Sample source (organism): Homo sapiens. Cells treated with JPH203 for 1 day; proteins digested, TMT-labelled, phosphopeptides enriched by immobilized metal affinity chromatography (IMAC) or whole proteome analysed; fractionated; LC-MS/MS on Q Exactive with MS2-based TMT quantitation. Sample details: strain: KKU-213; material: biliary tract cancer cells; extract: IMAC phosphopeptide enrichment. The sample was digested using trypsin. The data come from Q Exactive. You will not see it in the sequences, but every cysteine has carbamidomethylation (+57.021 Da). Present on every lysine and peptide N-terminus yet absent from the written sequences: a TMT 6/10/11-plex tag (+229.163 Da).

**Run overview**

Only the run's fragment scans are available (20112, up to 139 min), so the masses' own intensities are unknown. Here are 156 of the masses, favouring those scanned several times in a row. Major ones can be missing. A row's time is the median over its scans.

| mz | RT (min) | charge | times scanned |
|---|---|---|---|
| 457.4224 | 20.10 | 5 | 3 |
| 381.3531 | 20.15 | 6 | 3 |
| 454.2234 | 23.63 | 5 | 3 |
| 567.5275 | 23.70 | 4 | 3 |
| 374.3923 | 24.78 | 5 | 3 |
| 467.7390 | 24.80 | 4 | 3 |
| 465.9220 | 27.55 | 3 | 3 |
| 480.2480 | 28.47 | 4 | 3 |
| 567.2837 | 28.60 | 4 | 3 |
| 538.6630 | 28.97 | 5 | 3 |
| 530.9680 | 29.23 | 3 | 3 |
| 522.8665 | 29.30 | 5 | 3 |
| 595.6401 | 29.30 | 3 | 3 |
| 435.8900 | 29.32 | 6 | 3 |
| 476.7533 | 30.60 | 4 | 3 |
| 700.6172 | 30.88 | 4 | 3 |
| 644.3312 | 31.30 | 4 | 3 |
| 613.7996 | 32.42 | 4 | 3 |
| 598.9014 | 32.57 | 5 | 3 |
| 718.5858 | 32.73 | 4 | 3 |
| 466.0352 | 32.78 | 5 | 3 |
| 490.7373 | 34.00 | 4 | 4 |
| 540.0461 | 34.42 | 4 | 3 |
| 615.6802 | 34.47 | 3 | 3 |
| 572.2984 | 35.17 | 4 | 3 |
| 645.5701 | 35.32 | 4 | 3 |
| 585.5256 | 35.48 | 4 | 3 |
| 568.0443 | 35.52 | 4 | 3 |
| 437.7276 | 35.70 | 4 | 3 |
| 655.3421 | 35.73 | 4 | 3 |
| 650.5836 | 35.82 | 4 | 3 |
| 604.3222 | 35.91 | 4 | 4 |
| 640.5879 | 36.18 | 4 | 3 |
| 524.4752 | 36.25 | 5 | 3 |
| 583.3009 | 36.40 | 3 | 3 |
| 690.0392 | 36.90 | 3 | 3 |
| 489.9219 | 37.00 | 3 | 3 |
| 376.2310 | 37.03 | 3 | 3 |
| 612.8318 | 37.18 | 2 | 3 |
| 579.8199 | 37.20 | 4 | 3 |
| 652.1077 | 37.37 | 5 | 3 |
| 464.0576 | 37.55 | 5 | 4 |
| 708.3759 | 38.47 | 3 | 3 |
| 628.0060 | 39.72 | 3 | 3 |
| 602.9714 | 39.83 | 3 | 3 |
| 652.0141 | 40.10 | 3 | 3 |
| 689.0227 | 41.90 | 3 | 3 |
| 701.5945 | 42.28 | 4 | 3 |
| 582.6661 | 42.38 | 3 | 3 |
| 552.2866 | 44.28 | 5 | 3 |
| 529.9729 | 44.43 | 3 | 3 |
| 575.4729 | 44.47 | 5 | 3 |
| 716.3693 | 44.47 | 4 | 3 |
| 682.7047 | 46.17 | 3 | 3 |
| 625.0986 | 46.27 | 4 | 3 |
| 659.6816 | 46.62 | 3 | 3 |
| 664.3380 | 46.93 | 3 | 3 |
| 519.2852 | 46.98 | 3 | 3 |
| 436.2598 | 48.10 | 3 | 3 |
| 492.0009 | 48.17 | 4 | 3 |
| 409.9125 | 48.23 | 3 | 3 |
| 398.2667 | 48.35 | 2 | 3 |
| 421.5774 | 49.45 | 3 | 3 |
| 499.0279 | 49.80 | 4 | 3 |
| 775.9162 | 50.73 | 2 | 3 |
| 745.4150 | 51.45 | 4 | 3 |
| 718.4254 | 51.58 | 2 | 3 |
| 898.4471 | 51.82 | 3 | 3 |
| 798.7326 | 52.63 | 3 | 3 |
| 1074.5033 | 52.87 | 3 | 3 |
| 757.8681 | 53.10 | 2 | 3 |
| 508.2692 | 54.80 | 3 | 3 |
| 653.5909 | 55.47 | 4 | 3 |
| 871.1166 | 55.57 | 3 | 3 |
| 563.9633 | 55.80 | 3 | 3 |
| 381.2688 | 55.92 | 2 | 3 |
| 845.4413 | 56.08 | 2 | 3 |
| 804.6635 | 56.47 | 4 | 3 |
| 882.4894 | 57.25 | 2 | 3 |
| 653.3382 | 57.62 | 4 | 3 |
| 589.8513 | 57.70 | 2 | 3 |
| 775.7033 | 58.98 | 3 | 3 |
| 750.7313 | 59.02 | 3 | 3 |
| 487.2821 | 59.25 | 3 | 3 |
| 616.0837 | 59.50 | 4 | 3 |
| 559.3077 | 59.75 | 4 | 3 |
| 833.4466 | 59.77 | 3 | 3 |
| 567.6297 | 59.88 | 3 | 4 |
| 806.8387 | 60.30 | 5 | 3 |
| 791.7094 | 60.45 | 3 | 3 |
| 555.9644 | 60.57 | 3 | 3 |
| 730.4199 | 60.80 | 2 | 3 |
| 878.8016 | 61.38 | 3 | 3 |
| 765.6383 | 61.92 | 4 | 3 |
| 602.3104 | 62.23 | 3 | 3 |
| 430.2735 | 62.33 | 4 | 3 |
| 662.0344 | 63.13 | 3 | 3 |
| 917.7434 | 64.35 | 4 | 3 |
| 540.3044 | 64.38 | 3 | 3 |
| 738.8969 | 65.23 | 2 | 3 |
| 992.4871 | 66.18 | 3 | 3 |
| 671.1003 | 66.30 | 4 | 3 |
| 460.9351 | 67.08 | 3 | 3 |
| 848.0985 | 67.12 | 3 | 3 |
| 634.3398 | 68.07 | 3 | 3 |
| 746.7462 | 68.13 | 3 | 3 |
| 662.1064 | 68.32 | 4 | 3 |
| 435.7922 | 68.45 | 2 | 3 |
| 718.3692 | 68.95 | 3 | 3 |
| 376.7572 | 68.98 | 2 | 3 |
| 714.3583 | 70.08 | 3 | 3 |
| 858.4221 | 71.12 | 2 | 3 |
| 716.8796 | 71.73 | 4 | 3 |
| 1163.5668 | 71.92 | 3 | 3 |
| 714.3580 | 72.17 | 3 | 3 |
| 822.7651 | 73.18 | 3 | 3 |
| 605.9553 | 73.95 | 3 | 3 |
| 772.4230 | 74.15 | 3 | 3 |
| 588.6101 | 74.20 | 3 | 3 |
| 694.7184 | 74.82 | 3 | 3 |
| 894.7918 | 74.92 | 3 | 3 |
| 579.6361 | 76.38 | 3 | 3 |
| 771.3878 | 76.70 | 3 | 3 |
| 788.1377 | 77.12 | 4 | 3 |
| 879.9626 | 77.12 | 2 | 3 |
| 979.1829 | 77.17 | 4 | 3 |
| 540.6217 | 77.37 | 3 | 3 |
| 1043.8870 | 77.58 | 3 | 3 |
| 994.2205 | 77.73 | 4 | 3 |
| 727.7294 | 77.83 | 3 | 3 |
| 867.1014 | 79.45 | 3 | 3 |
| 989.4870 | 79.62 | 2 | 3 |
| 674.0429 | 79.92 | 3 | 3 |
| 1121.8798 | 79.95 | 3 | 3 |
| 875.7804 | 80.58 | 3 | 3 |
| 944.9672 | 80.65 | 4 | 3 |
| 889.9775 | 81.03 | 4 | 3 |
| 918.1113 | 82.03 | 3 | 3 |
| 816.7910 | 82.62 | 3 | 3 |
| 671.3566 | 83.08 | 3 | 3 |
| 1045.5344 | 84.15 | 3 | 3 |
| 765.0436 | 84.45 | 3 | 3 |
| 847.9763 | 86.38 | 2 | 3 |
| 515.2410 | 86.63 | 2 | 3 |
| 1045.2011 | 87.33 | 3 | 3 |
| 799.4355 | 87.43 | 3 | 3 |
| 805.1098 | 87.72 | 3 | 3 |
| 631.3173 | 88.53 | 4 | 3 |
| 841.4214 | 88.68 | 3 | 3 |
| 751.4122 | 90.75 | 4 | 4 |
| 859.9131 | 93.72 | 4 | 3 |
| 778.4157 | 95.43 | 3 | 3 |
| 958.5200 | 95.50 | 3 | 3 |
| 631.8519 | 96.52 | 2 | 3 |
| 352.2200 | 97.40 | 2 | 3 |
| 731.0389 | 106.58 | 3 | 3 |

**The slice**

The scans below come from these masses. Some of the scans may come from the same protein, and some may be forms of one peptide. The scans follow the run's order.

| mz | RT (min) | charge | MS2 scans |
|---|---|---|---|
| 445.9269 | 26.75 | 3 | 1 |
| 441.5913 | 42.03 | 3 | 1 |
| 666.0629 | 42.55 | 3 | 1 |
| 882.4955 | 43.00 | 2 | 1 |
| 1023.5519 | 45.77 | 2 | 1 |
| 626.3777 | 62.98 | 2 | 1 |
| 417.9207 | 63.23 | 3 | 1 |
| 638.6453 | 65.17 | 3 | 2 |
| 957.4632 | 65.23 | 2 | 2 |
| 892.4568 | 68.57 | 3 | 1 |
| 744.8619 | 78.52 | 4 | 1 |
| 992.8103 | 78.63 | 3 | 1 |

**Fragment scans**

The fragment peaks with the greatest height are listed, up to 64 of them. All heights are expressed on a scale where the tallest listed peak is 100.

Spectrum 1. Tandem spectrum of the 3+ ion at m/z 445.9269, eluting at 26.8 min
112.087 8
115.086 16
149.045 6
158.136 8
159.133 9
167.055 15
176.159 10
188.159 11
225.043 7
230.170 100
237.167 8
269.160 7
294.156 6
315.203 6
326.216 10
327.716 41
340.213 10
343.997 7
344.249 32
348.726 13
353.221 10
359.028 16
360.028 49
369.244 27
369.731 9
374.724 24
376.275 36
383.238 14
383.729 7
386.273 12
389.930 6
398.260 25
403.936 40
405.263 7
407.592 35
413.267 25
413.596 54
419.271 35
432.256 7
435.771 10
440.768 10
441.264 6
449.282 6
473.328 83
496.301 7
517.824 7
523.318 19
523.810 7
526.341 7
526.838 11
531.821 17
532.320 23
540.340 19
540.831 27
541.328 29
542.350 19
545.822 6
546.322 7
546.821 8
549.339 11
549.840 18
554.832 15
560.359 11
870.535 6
Labelled peaks:
- 376.275: y1 +K
- 473.328: y2 +P
- 237.167: y2++
- 386.273: b1 +R
- 540.340: b3 +PG
- 348.726: b4++ +R
- 542.350: y3-H3PO4
- 523.318: b3-NH3
- 340.213: b4-NH3++
- 383.238: b5-H3PO4++
- 413.267: p-H3PO4+++
- 112.087: imm R-NH3
- 230.170: intact tag
Best match: RPGRS(+79.97)PK
Reliability: 0.99
Competing matches: none found
From: Serine/threonine-protein kinase PRP4 homolog (PRP4K, Q13523)

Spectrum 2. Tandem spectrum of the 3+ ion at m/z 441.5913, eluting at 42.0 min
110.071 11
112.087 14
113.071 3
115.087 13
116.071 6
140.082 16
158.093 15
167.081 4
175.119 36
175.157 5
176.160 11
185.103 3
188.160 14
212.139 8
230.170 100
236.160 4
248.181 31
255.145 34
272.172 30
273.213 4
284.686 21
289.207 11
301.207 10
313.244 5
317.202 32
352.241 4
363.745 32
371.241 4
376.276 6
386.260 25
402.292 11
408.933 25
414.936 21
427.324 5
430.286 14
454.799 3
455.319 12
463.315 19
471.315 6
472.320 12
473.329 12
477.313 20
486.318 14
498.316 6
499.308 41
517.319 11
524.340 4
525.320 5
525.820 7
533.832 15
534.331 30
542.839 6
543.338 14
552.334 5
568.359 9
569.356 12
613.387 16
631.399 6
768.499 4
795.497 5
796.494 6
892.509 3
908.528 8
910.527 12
Labelled peaks:
- 175.119: y1 +R
- 272.172: y2 +P
- 363.745: y4++ +PK
- 317.202: b1 +S
- 430.286: b2 +L
- 158.093: y1-NH3
- 255.145: y2-NH3
- 795.497: y5-H3PO4
- 454.799: y6-H3PO4++
- 499.308: b3-H3PO4
- 477.313: b5-H3PO4++
- 289.207: a1
- 402.292: a2
- 408.933: p-H3PO4+++
- 112.087: imm R-NH3
- 230.170: intact tag
Best match: SLS(+79.97)PKPR
Reliability: 0.99
Competing matches: none found
From: Serine/threonine-protein kinase PRP4 homolog (PRP4K, Q13523)

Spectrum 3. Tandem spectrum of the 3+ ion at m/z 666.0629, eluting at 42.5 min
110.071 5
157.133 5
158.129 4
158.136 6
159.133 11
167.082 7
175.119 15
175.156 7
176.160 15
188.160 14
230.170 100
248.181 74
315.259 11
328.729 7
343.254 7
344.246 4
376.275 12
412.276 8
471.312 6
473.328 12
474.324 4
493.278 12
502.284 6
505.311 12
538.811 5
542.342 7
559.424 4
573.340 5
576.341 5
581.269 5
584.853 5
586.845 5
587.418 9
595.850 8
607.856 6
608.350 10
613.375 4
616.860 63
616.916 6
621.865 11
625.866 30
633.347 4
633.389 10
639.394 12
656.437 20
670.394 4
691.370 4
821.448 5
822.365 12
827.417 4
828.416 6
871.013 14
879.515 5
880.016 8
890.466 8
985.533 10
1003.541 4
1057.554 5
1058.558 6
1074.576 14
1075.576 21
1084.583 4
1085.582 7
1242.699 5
Labelled peaks:
- 505.311: y2 +EK
- 691.370: y4 +AD
- 573.340: y6++ +PK
- 621.865: y7++ +P
- 587.418: b1 +K
- 656.437: b2-H3PO4
- 559.424: a1
- 633.389: p-H3PO4+++
Best match: KS(+79.97)PPKADEK
Reliability: 0.90
Competing matches: none found
From: Peptidyl-prolyl cis-trans isomerase G (PPIG, Q13427)

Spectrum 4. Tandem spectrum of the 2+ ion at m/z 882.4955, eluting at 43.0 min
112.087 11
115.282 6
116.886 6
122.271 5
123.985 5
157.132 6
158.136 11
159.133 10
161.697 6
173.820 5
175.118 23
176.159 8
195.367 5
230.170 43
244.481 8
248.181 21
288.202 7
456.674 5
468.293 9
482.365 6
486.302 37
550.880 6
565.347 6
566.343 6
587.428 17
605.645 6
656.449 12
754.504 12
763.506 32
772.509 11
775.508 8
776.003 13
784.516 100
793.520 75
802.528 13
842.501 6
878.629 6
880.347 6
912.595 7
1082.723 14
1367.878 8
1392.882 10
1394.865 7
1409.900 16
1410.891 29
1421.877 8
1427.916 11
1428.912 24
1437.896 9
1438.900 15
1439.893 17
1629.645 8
Labelled peaks:
- 175.118: y1 +R
- 288.202: y2 +L
- 486.302: y4 +PT
- 587.428: b1 +K
- 468.293: y4-H2O
- 912.595: y6-H3PO4
- 656.449: b2-H3PO4
- 112.087: imm R-NH3
- 230.170: intact tag
Best match: KS(+79.97)KS(+79.97)PTLR
Reliability: 0.85
Competing matches: none found
From: Serine/threonine-protein kinase PRP4 homolog (PRP4K, Q13523)

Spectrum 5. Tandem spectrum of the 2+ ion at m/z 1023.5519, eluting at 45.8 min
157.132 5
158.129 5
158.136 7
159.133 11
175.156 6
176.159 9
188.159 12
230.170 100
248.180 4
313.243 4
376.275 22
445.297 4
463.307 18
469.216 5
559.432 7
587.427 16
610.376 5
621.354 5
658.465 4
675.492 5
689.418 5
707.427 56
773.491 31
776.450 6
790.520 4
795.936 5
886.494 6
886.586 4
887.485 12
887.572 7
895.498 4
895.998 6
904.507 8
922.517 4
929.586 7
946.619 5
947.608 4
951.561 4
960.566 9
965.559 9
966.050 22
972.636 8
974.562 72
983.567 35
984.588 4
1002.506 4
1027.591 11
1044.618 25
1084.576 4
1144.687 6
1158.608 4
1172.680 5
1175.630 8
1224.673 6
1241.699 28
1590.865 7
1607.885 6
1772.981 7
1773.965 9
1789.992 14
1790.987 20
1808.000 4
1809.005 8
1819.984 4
Labelled peaks:
- 376.275: y1 +K
- 463.307: y2 +S
- 610.376: y3 +F
- 707.427: y4 +P
- 587.427: b1 +K
- 658.465: b2 +A
- 773.491: b3 +D
- 929.586: b4 +R
- 1044.618: b5 +D
- 1172.680: b6 +Q
- 445.297: y2-H2O
- 689.418: y4-H2O
- 776.450: y5-H3PO4
- 904.507: y6-H3PO4
- 1175.630: y8-H3PO4
- 1027.591: b5-NH3
- 1241.699: b7-H3PO4
- 621.354: b7-H3PO4++
- 559.432: a1
- 1144.687: a6
- 974.562: p-H3PO4++
- 230.170: intact tag
Best match: KADRDQS(+79.97)PFSK
Reliability: 0.99
Competing matches: none found
From: Peptidyl-prolyl cis-trans isomerase G (PPIG, Q13427)

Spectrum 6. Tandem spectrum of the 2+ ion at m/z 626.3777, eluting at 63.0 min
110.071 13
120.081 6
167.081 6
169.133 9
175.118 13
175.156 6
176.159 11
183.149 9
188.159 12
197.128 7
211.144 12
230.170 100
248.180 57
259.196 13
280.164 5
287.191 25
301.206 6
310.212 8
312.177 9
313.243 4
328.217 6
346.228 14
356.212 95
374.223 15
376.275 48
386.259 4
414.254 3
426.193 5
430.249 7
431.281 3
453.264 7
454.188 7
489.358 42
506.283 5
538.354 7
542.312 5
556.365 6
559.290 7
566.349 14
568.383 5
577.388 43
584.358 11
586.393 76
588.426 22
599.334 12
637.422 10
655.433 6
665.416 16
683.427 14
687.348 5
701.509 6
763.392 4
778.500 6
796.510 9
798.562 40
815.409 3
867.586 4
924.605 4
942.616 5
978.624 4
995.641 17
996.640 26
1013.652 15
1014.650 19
Labelled peaks:
- 376.275: y1 +K
- 489.358: y2 +L
- 588.426: y3 +V
- 701.509: y4 +L
- 798.562: y5 +P
- 287.191: b1 +G
- 454.188: b2 +S(+79.97)
- 763.392: b5 +PLV
- 867.586: y6-H3PO4
- 356.212: b2-H3PO4
- 453.264: b3-H3PO4
- 566.349: b4-H3PO4
- 665.416: b5-H3PO4
- 778.500: b6-H3PO4
- 259.196: a1
- 426.193: a2
- 577.388: p-H3PO4++
- 310.212: int. PLV
- 230.170: intact tag
Best match: GS(+79.97)PLVLK
Reliability: 0.99
Competing matches: none found
From: Ankyrin repeat domain-containing protein 11 (ANKRD11, Q6UB99)

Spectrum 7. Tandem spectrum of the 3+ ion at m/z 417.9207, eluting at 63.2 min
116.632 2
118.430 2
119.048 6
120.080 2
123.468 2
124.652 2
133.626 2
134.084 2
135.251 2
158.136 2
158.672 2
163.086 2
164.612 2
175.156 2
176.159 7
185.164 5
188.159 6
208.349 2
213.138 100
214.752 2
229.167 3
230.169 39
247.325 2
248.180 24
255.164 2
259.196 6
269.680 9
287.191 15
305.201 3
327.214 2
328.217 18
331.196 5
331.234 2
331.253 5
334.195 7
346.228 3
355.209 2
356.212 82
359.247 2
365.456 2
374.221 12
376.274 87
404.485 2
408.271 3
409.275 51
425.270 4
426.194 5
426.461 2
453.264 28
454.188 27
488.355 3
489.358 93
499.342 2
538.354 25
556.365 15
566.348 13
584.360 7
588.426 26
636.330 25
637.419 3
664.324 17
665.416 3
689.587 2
The same neutral mass as scan 6, in a different charge state and at about the same time. Recurring here: scan 6's b1, b2, y1, y2 and y3.
Labelled peaks:
- 376.274: y1 +K
- 489.358: y2 +L
- 588.426: y3 +V
- 287.191: b1 +G
- 454.188: b2 +S(+79.97)
- 664.324: b4 +PL
- 359.247: y1-NH3
- 356.212: b2-H3PO4
- 453.264: b3-H3PO4
- 566.348: b4-H3PO4
- 665.416: b5-H3PO4
- 259.196: a1
- 426.194: a2
- 636.330: a4
- 230.169: intact tag
Best match: GS(+79.97)PLVLK
Reliability: 0.99
Competing matches: none found
From: Ankyrin repeat domain-containing protein 11 (ANKRD11, Q6UB99)

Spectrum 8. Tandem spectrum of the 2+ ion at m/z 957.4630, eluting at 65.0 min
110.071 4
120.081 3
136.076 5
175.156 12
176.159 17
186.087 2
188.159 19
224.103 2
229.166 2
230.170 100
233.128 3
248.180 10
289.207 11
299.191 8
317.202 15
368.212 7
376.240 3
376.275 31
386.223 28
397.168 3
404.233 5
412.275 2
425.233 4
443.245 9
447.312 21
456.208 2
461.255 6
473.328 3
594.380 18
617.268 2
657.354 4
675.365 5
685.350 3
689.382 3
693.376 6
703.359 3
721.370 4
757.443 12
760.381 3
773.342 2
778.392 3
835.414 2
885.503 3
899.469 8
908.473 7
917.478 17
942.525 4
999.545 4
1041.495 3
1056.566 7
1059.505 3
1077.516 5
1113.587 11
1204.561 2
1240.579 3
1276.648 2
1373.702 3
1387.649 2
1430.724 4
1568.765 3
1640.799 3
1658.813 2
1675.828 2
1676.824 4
Labelled peaks:
- 376.275: y1 +K
- 447.312: y2 +A
- 594.380: y3 +F
- 757.443: y4 +Y
- 885.503: y5 +Q
- 942.525: y6 +G
- 999.545: y7 +G
- 1056.566: y8 +G
- 1113.587: y9 +G
- 1276.648: y10 +Y
- 1373.702: y11 +P
- 1430.724: y12 +G
- 397.168: b1 +S(+79.97)
- 386.223: b2-H3PO4
- 443.245: b3-H3PO4
- 703.359: b5-H3PO4
- 760.381: b6-H3PO4
- 1059.505: b10-H3PO4
- 456.208: a2
- 908.473: p-H3PO4++
- 120.081: imm F
- 136.076: imm Y
- 230.170: intact tag
Best match: S(+79.97)SGPYGGGGQYFAK
Reliability: 0.55
Competing matches: SS(+79.97)GPYGGGGQYFAK (prob. 0.45)
From: Heterogeneous nuclear ribonucleoprotein A1 (HNRNPA1, P09651) (or a close relative)

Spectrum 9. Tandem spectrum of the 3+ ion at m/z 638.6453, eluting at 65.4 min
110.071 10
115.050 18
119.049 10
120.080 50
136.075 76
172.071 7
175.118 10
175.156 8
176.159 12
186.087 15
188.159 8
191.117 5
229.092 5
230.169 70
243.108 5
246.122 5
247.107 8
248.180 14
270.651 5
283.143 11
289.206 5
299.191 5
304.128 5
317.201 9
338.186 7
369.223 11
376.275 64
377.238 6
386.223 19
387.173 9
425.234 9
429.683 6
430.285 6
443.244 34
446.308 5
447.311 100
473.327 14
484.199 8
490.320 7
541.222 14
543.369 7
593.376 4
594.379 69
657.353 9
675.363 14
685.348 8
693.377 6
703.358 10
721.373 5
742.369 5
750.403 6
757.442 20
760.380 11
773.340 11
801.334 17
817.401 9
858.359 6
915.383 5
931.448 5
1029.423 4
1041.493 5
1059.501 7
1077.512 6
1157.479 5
Labelled peaks:
- 376.275: y1 +K
- 447.311: y2 +A
- 594.379: y3 +F
- 757.442: y4 +Y
- 317.201: b1 +S
- 484.199: b2 +S(+79.97)
- 541.222: b3 +G
- 801.334: b5 +PY
- 858.359: b6 +G
- 915.383: b7 +G
- 1029.423: b9 +GG
- 1157.479: b10 +Q
- 430.285: y2-NH3
- 386.223: b2-H3PO4
- 443.244: b3-H3PO4
- 703.358: b5-H3PO4
- 760.380: b6-H3PO4
- 817.401: b7-H3PO4
- 931.448: b9-H3PO4
- 1059.501: b10-H3PO4
- 289.206: a1
- 773.340: a5
- 115.050: int. GG
- 172.071: int. GGG
- 186.087: int. GQ
- 229.092: int. GGGG
- 243.108: int. GGQ
- 120.080: imm F
- 136.075: imm Y
- 230.169: intact tag
Best match: SS(+79.97)GPYGGGGQYFAK
Reliability: 0.80
Competing matches: S(+79.97)SGPYGGGGQYFAK (prob. 0.20)
From: Heterogeneous nuclear ribonucleoprotein A1 (HNRNPA1, P09651) (or a close relative)

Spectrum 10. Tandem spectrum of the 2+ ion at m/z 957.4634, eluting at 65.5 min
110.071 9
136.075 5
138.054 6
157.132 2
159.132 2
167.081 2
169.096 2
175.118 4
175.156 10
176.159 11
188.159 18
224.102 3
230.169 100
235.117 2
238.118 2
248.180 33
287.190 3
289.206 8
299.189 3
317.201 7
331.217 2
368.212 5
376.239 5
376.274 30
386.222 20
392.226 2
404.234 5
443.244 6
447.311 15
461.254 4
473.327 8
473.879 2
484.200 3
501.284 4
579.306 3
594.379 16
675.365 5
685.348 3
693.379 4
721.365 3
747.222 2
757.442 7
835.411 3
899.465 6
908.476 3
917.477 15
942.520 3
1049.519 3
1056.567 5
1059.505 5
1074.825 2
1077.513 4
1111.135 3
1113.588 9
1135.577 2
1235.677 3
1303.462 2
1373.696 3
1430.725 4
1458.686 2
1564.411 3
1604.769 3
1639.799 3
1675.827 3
Labelled peaks:
- 376.274: y1 +K
- 447.311: y2 +A
- 594.379: y3 +F
- 757.442: y4 +Y
- 942.520: y6 +GQ
- 1056.567: y8 +GG
- 1113.588: y9 +G
- 1373.696: y11 +PY
- 1430.725: y12 +G
- 317.201: b1 +S
- 484.200: b2 +S(+79.97)
- 386.222: b2-H3PO4
- 443.244: b3-H3PO4
- 1059.505: b10-H3PO4
- 289.206: a1
- 908.476: p-H3PO4++
- 136.075: imm Y
- 230.169: intact tag
Best match: SS(+79.97)GPYGGGGQYFAK
Reliability: 0.90
Competing matches: S(+79.97)SGPYGGGGQYFAK (prob. 0.05)
From: Heterogeneous nuclear ribonucleoprotein A1 (HNRNPA1, P09651) (or a close relative)

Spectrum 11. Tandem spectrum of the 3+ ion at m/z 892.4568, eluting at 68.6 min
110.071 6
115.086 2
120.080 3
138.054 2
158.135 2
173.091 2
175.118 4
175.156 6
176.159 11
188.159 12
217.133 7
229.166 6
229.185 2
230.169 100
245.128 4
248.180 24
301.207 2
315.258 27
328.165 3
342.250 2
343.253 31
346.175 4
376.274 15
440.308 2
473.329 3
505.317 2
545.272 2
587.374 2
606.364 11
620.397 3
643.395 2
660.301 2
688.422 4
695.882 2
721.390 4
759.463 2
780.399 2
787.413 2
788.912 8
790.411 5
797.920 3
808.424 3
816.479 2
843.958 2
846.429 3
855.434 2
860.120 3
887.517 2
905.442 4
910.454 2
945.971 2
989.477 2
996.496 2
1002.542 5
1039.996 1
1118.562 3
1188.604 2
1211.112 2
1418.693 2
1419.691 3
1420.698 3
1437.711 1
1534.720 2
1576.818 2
Labelled peaks:
- 376.274: y1 +K
- 505.317: y2 +E
- 606.364: y3 +T
- 721.390: y4 +D
- 343.253: b1 +L
- 440.308: b2 +P
- 587.374: b3 +F
- 688.422: b4 +T
- 759.463: b5 +A
- 816.479: b6 +G
- 887.517: b7 +A
- 790.411: y5-H3PO4
- 905.442: y6-H3PO4
- 695.882: y8-H3PO4++
- 1576.818: y10-H3PO4
- 788.912: y10-H3PO4++
- 315.258: a1
- 328.165: int. PFT-H2O
- 346.175: int. PFT
- 545.272: int. PFTAGA
- 120.080: imm F
- 230.169: intact tag
Best match: LPFTAGANGEQKDS(+79.97)DTEK
Reliability: 0.99
Competing matches: none found
From: Ankyrin repeat domain-containing protein 11 (ANKRD11, Q6UB99)

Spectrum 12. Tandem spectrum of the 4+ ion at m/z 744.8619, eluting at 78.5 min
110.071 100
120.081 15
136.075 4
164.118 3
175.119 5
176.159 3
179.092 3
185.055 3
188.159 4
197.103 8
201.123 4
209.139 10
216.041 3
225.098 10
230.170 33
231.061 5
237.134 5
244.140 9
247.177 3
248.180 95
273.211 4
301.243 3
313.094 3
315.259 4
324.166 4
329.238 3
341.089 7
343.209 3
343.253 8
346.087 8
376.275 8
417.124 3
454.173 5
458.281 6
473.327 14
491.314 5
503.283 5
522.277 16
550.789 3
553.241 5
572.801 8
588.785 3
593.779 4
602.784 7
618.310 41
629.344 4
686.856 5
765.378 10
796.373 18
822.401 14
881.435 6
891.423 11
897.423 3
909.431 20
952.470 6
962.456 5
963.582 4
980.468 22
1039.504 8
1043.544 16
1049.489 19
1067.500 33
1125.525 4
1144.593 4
Labelled peaks:
- 343.253: b1 +L
- 503.283: b2 +C
- 618.310: b3 +D
- 765.378: b4 +F
- 822.401: b5 +G
- 909.431: b6 +S
- 980.468: b7 +A
- 1067.500: b8 +S
- 602.784: b9++ +H
- 891.423: b6-H2O
- 962.456: b7-H2O
- 1049.489: b8-H2O
- 593.779: b9-H2O++
- 315.259: a1
- 881.435: a6
- 952.470: a7
- 1039.504: a8
- 197.103: int. SH-CO
- 209.139: int. HV-CO
- 225.098: int. SH
- 237.134: int. HV
- 244.140: int. SR
- 324.166: int. SHV
- 343.209: int. VSR
- 110.071: imm H
- 120.081: imm F
- 136.075: imm Y
- 230.170: intact tag
Best match: LCDFGSASHVADNDITPYLVSRFY
Reliability: 0.90
Competing matches: none found
From: Serine/threonine-protein kinase PRP4 homolog (PRP4K, Q13523)

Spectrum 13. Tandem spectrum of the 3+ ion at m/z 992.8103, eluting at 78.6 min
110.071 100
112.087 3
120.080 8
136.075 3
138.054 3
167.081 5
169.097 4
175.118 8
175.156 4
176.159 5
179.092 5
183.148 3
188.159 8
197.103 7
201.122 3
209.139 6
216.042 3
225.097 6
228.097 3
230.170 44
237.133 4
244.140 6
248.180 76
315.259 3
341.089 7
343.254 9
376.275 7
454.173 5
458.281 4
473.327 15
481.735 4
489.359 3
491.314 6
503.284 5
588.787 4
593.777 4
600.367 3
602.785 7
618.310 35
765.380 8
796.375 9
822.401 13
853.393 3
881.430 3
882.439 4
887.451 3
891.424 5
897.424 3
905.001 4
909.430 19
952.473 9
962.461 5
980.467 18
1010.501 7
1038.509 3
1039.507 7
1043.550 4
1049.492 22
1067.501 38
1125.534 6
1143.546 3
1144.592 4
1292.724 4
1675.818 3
The same neutral mass as scan 12, at another charge and at about the same time. Shared peaks include scan 12's b2, b3, b4, b5, b6, b7, b8 and b9++.
Labelled peaks:
- 343.254: b1 +L
- 503.284: b2 +C
- 618.310: b3 +D
- 765.380: b4 +F
- 822.401: b5 +G
- 909.430: b6 +S
- 980.467: b7 +A
- 1067.501: b8 +S
- 602.785: b9++ +H
- 891.424: b6-H2O
- 962.461: b7-H2O
- 1049.492: b8-H2O
- 593.777: b9-H2O++
- 315.259: a1
- 952.473: a7
- 1039.507: a8
- 197.103: int. SH-CO
- 209.139: int. HV-CO
- 225.097: int. SH
- 237.133: int. HV
- 244.140: int. SR
- 110.071: imm H
- 112.087: imm R-NH3
- 120.080: imm F
- 136.075: imm Y
- 230.170: intact tag
Best match: LCDFGSASHVADNDITPYLVSRFY
Reliability: 0.90
Competing matches: none found
From: Serine/threonine-protein kinase PRP4 homolog (PRP4K, Q13523)

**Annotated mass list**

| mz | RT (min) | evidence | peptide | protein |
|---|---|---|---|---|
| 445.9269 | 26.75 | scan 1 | RPGRS(+79.97)PK | PRP4K |
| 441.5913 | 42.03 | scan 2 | SLS(+79.97)PKPR | PRP4K |
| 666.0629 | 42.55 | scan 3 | KS(+79.97)PPKADEK | PPIG |
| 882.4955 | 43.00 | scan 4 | KS(+79.97)KS(+79.97)PTLR | PRP4K |
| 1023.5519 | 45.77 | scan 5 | KADRDQS(+79.97)PFSK | PPIG |
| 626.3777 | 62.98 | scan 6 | GS(+79.97)PLVLK | ANKRD11 |
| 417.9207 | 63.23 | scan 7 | GS(+79.97)PLVLK | ANKRD11 |
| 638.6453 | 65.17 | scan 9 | SS(+79.97)GPYGGGGQYFAK (site uncertain) | HNRNPA1 (or a close relative) |
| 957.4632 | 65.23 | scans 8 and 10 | SS(+79.97)GPYGGGGQYFAK (site uncertain) | HNRNPA1 (or a close relative) |
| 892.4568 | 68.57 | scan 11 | LPFTAGANGEQKDS(+79.97)DTEK | ANKRD11 |
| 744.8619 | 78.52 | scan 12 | LCDFGSASHVADNDITPYLVSRFY | PRP4K |
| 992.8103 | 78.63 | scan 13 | LCDFGSASHVADNDITPYLVSRFY | PRP4K |

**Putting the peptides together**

- Scans 1, 2, 4, 12 and 13: 4 peptides of Serine/threonine-protein kinase PRP4 homolog (PRP4K, Q13523). These scans cover residues 238-245, 345-351, 354-360 and 832-855 of its 1007 residues.
- Scans 3 and 5: 2 peptides of Peptidyl-prolyl cis-trans isomerase G (PPIG, Q13427). These scans cover residues 289-297 and 681-691 of its 754 residues.
- Scans 6, 7 and 11: 2 peptides of Ankyrin repeat domain-containing protein 11 (ANKRD11, Q6UB99). These scans cover residues 60-77 and 504-510 of its 2663 residues.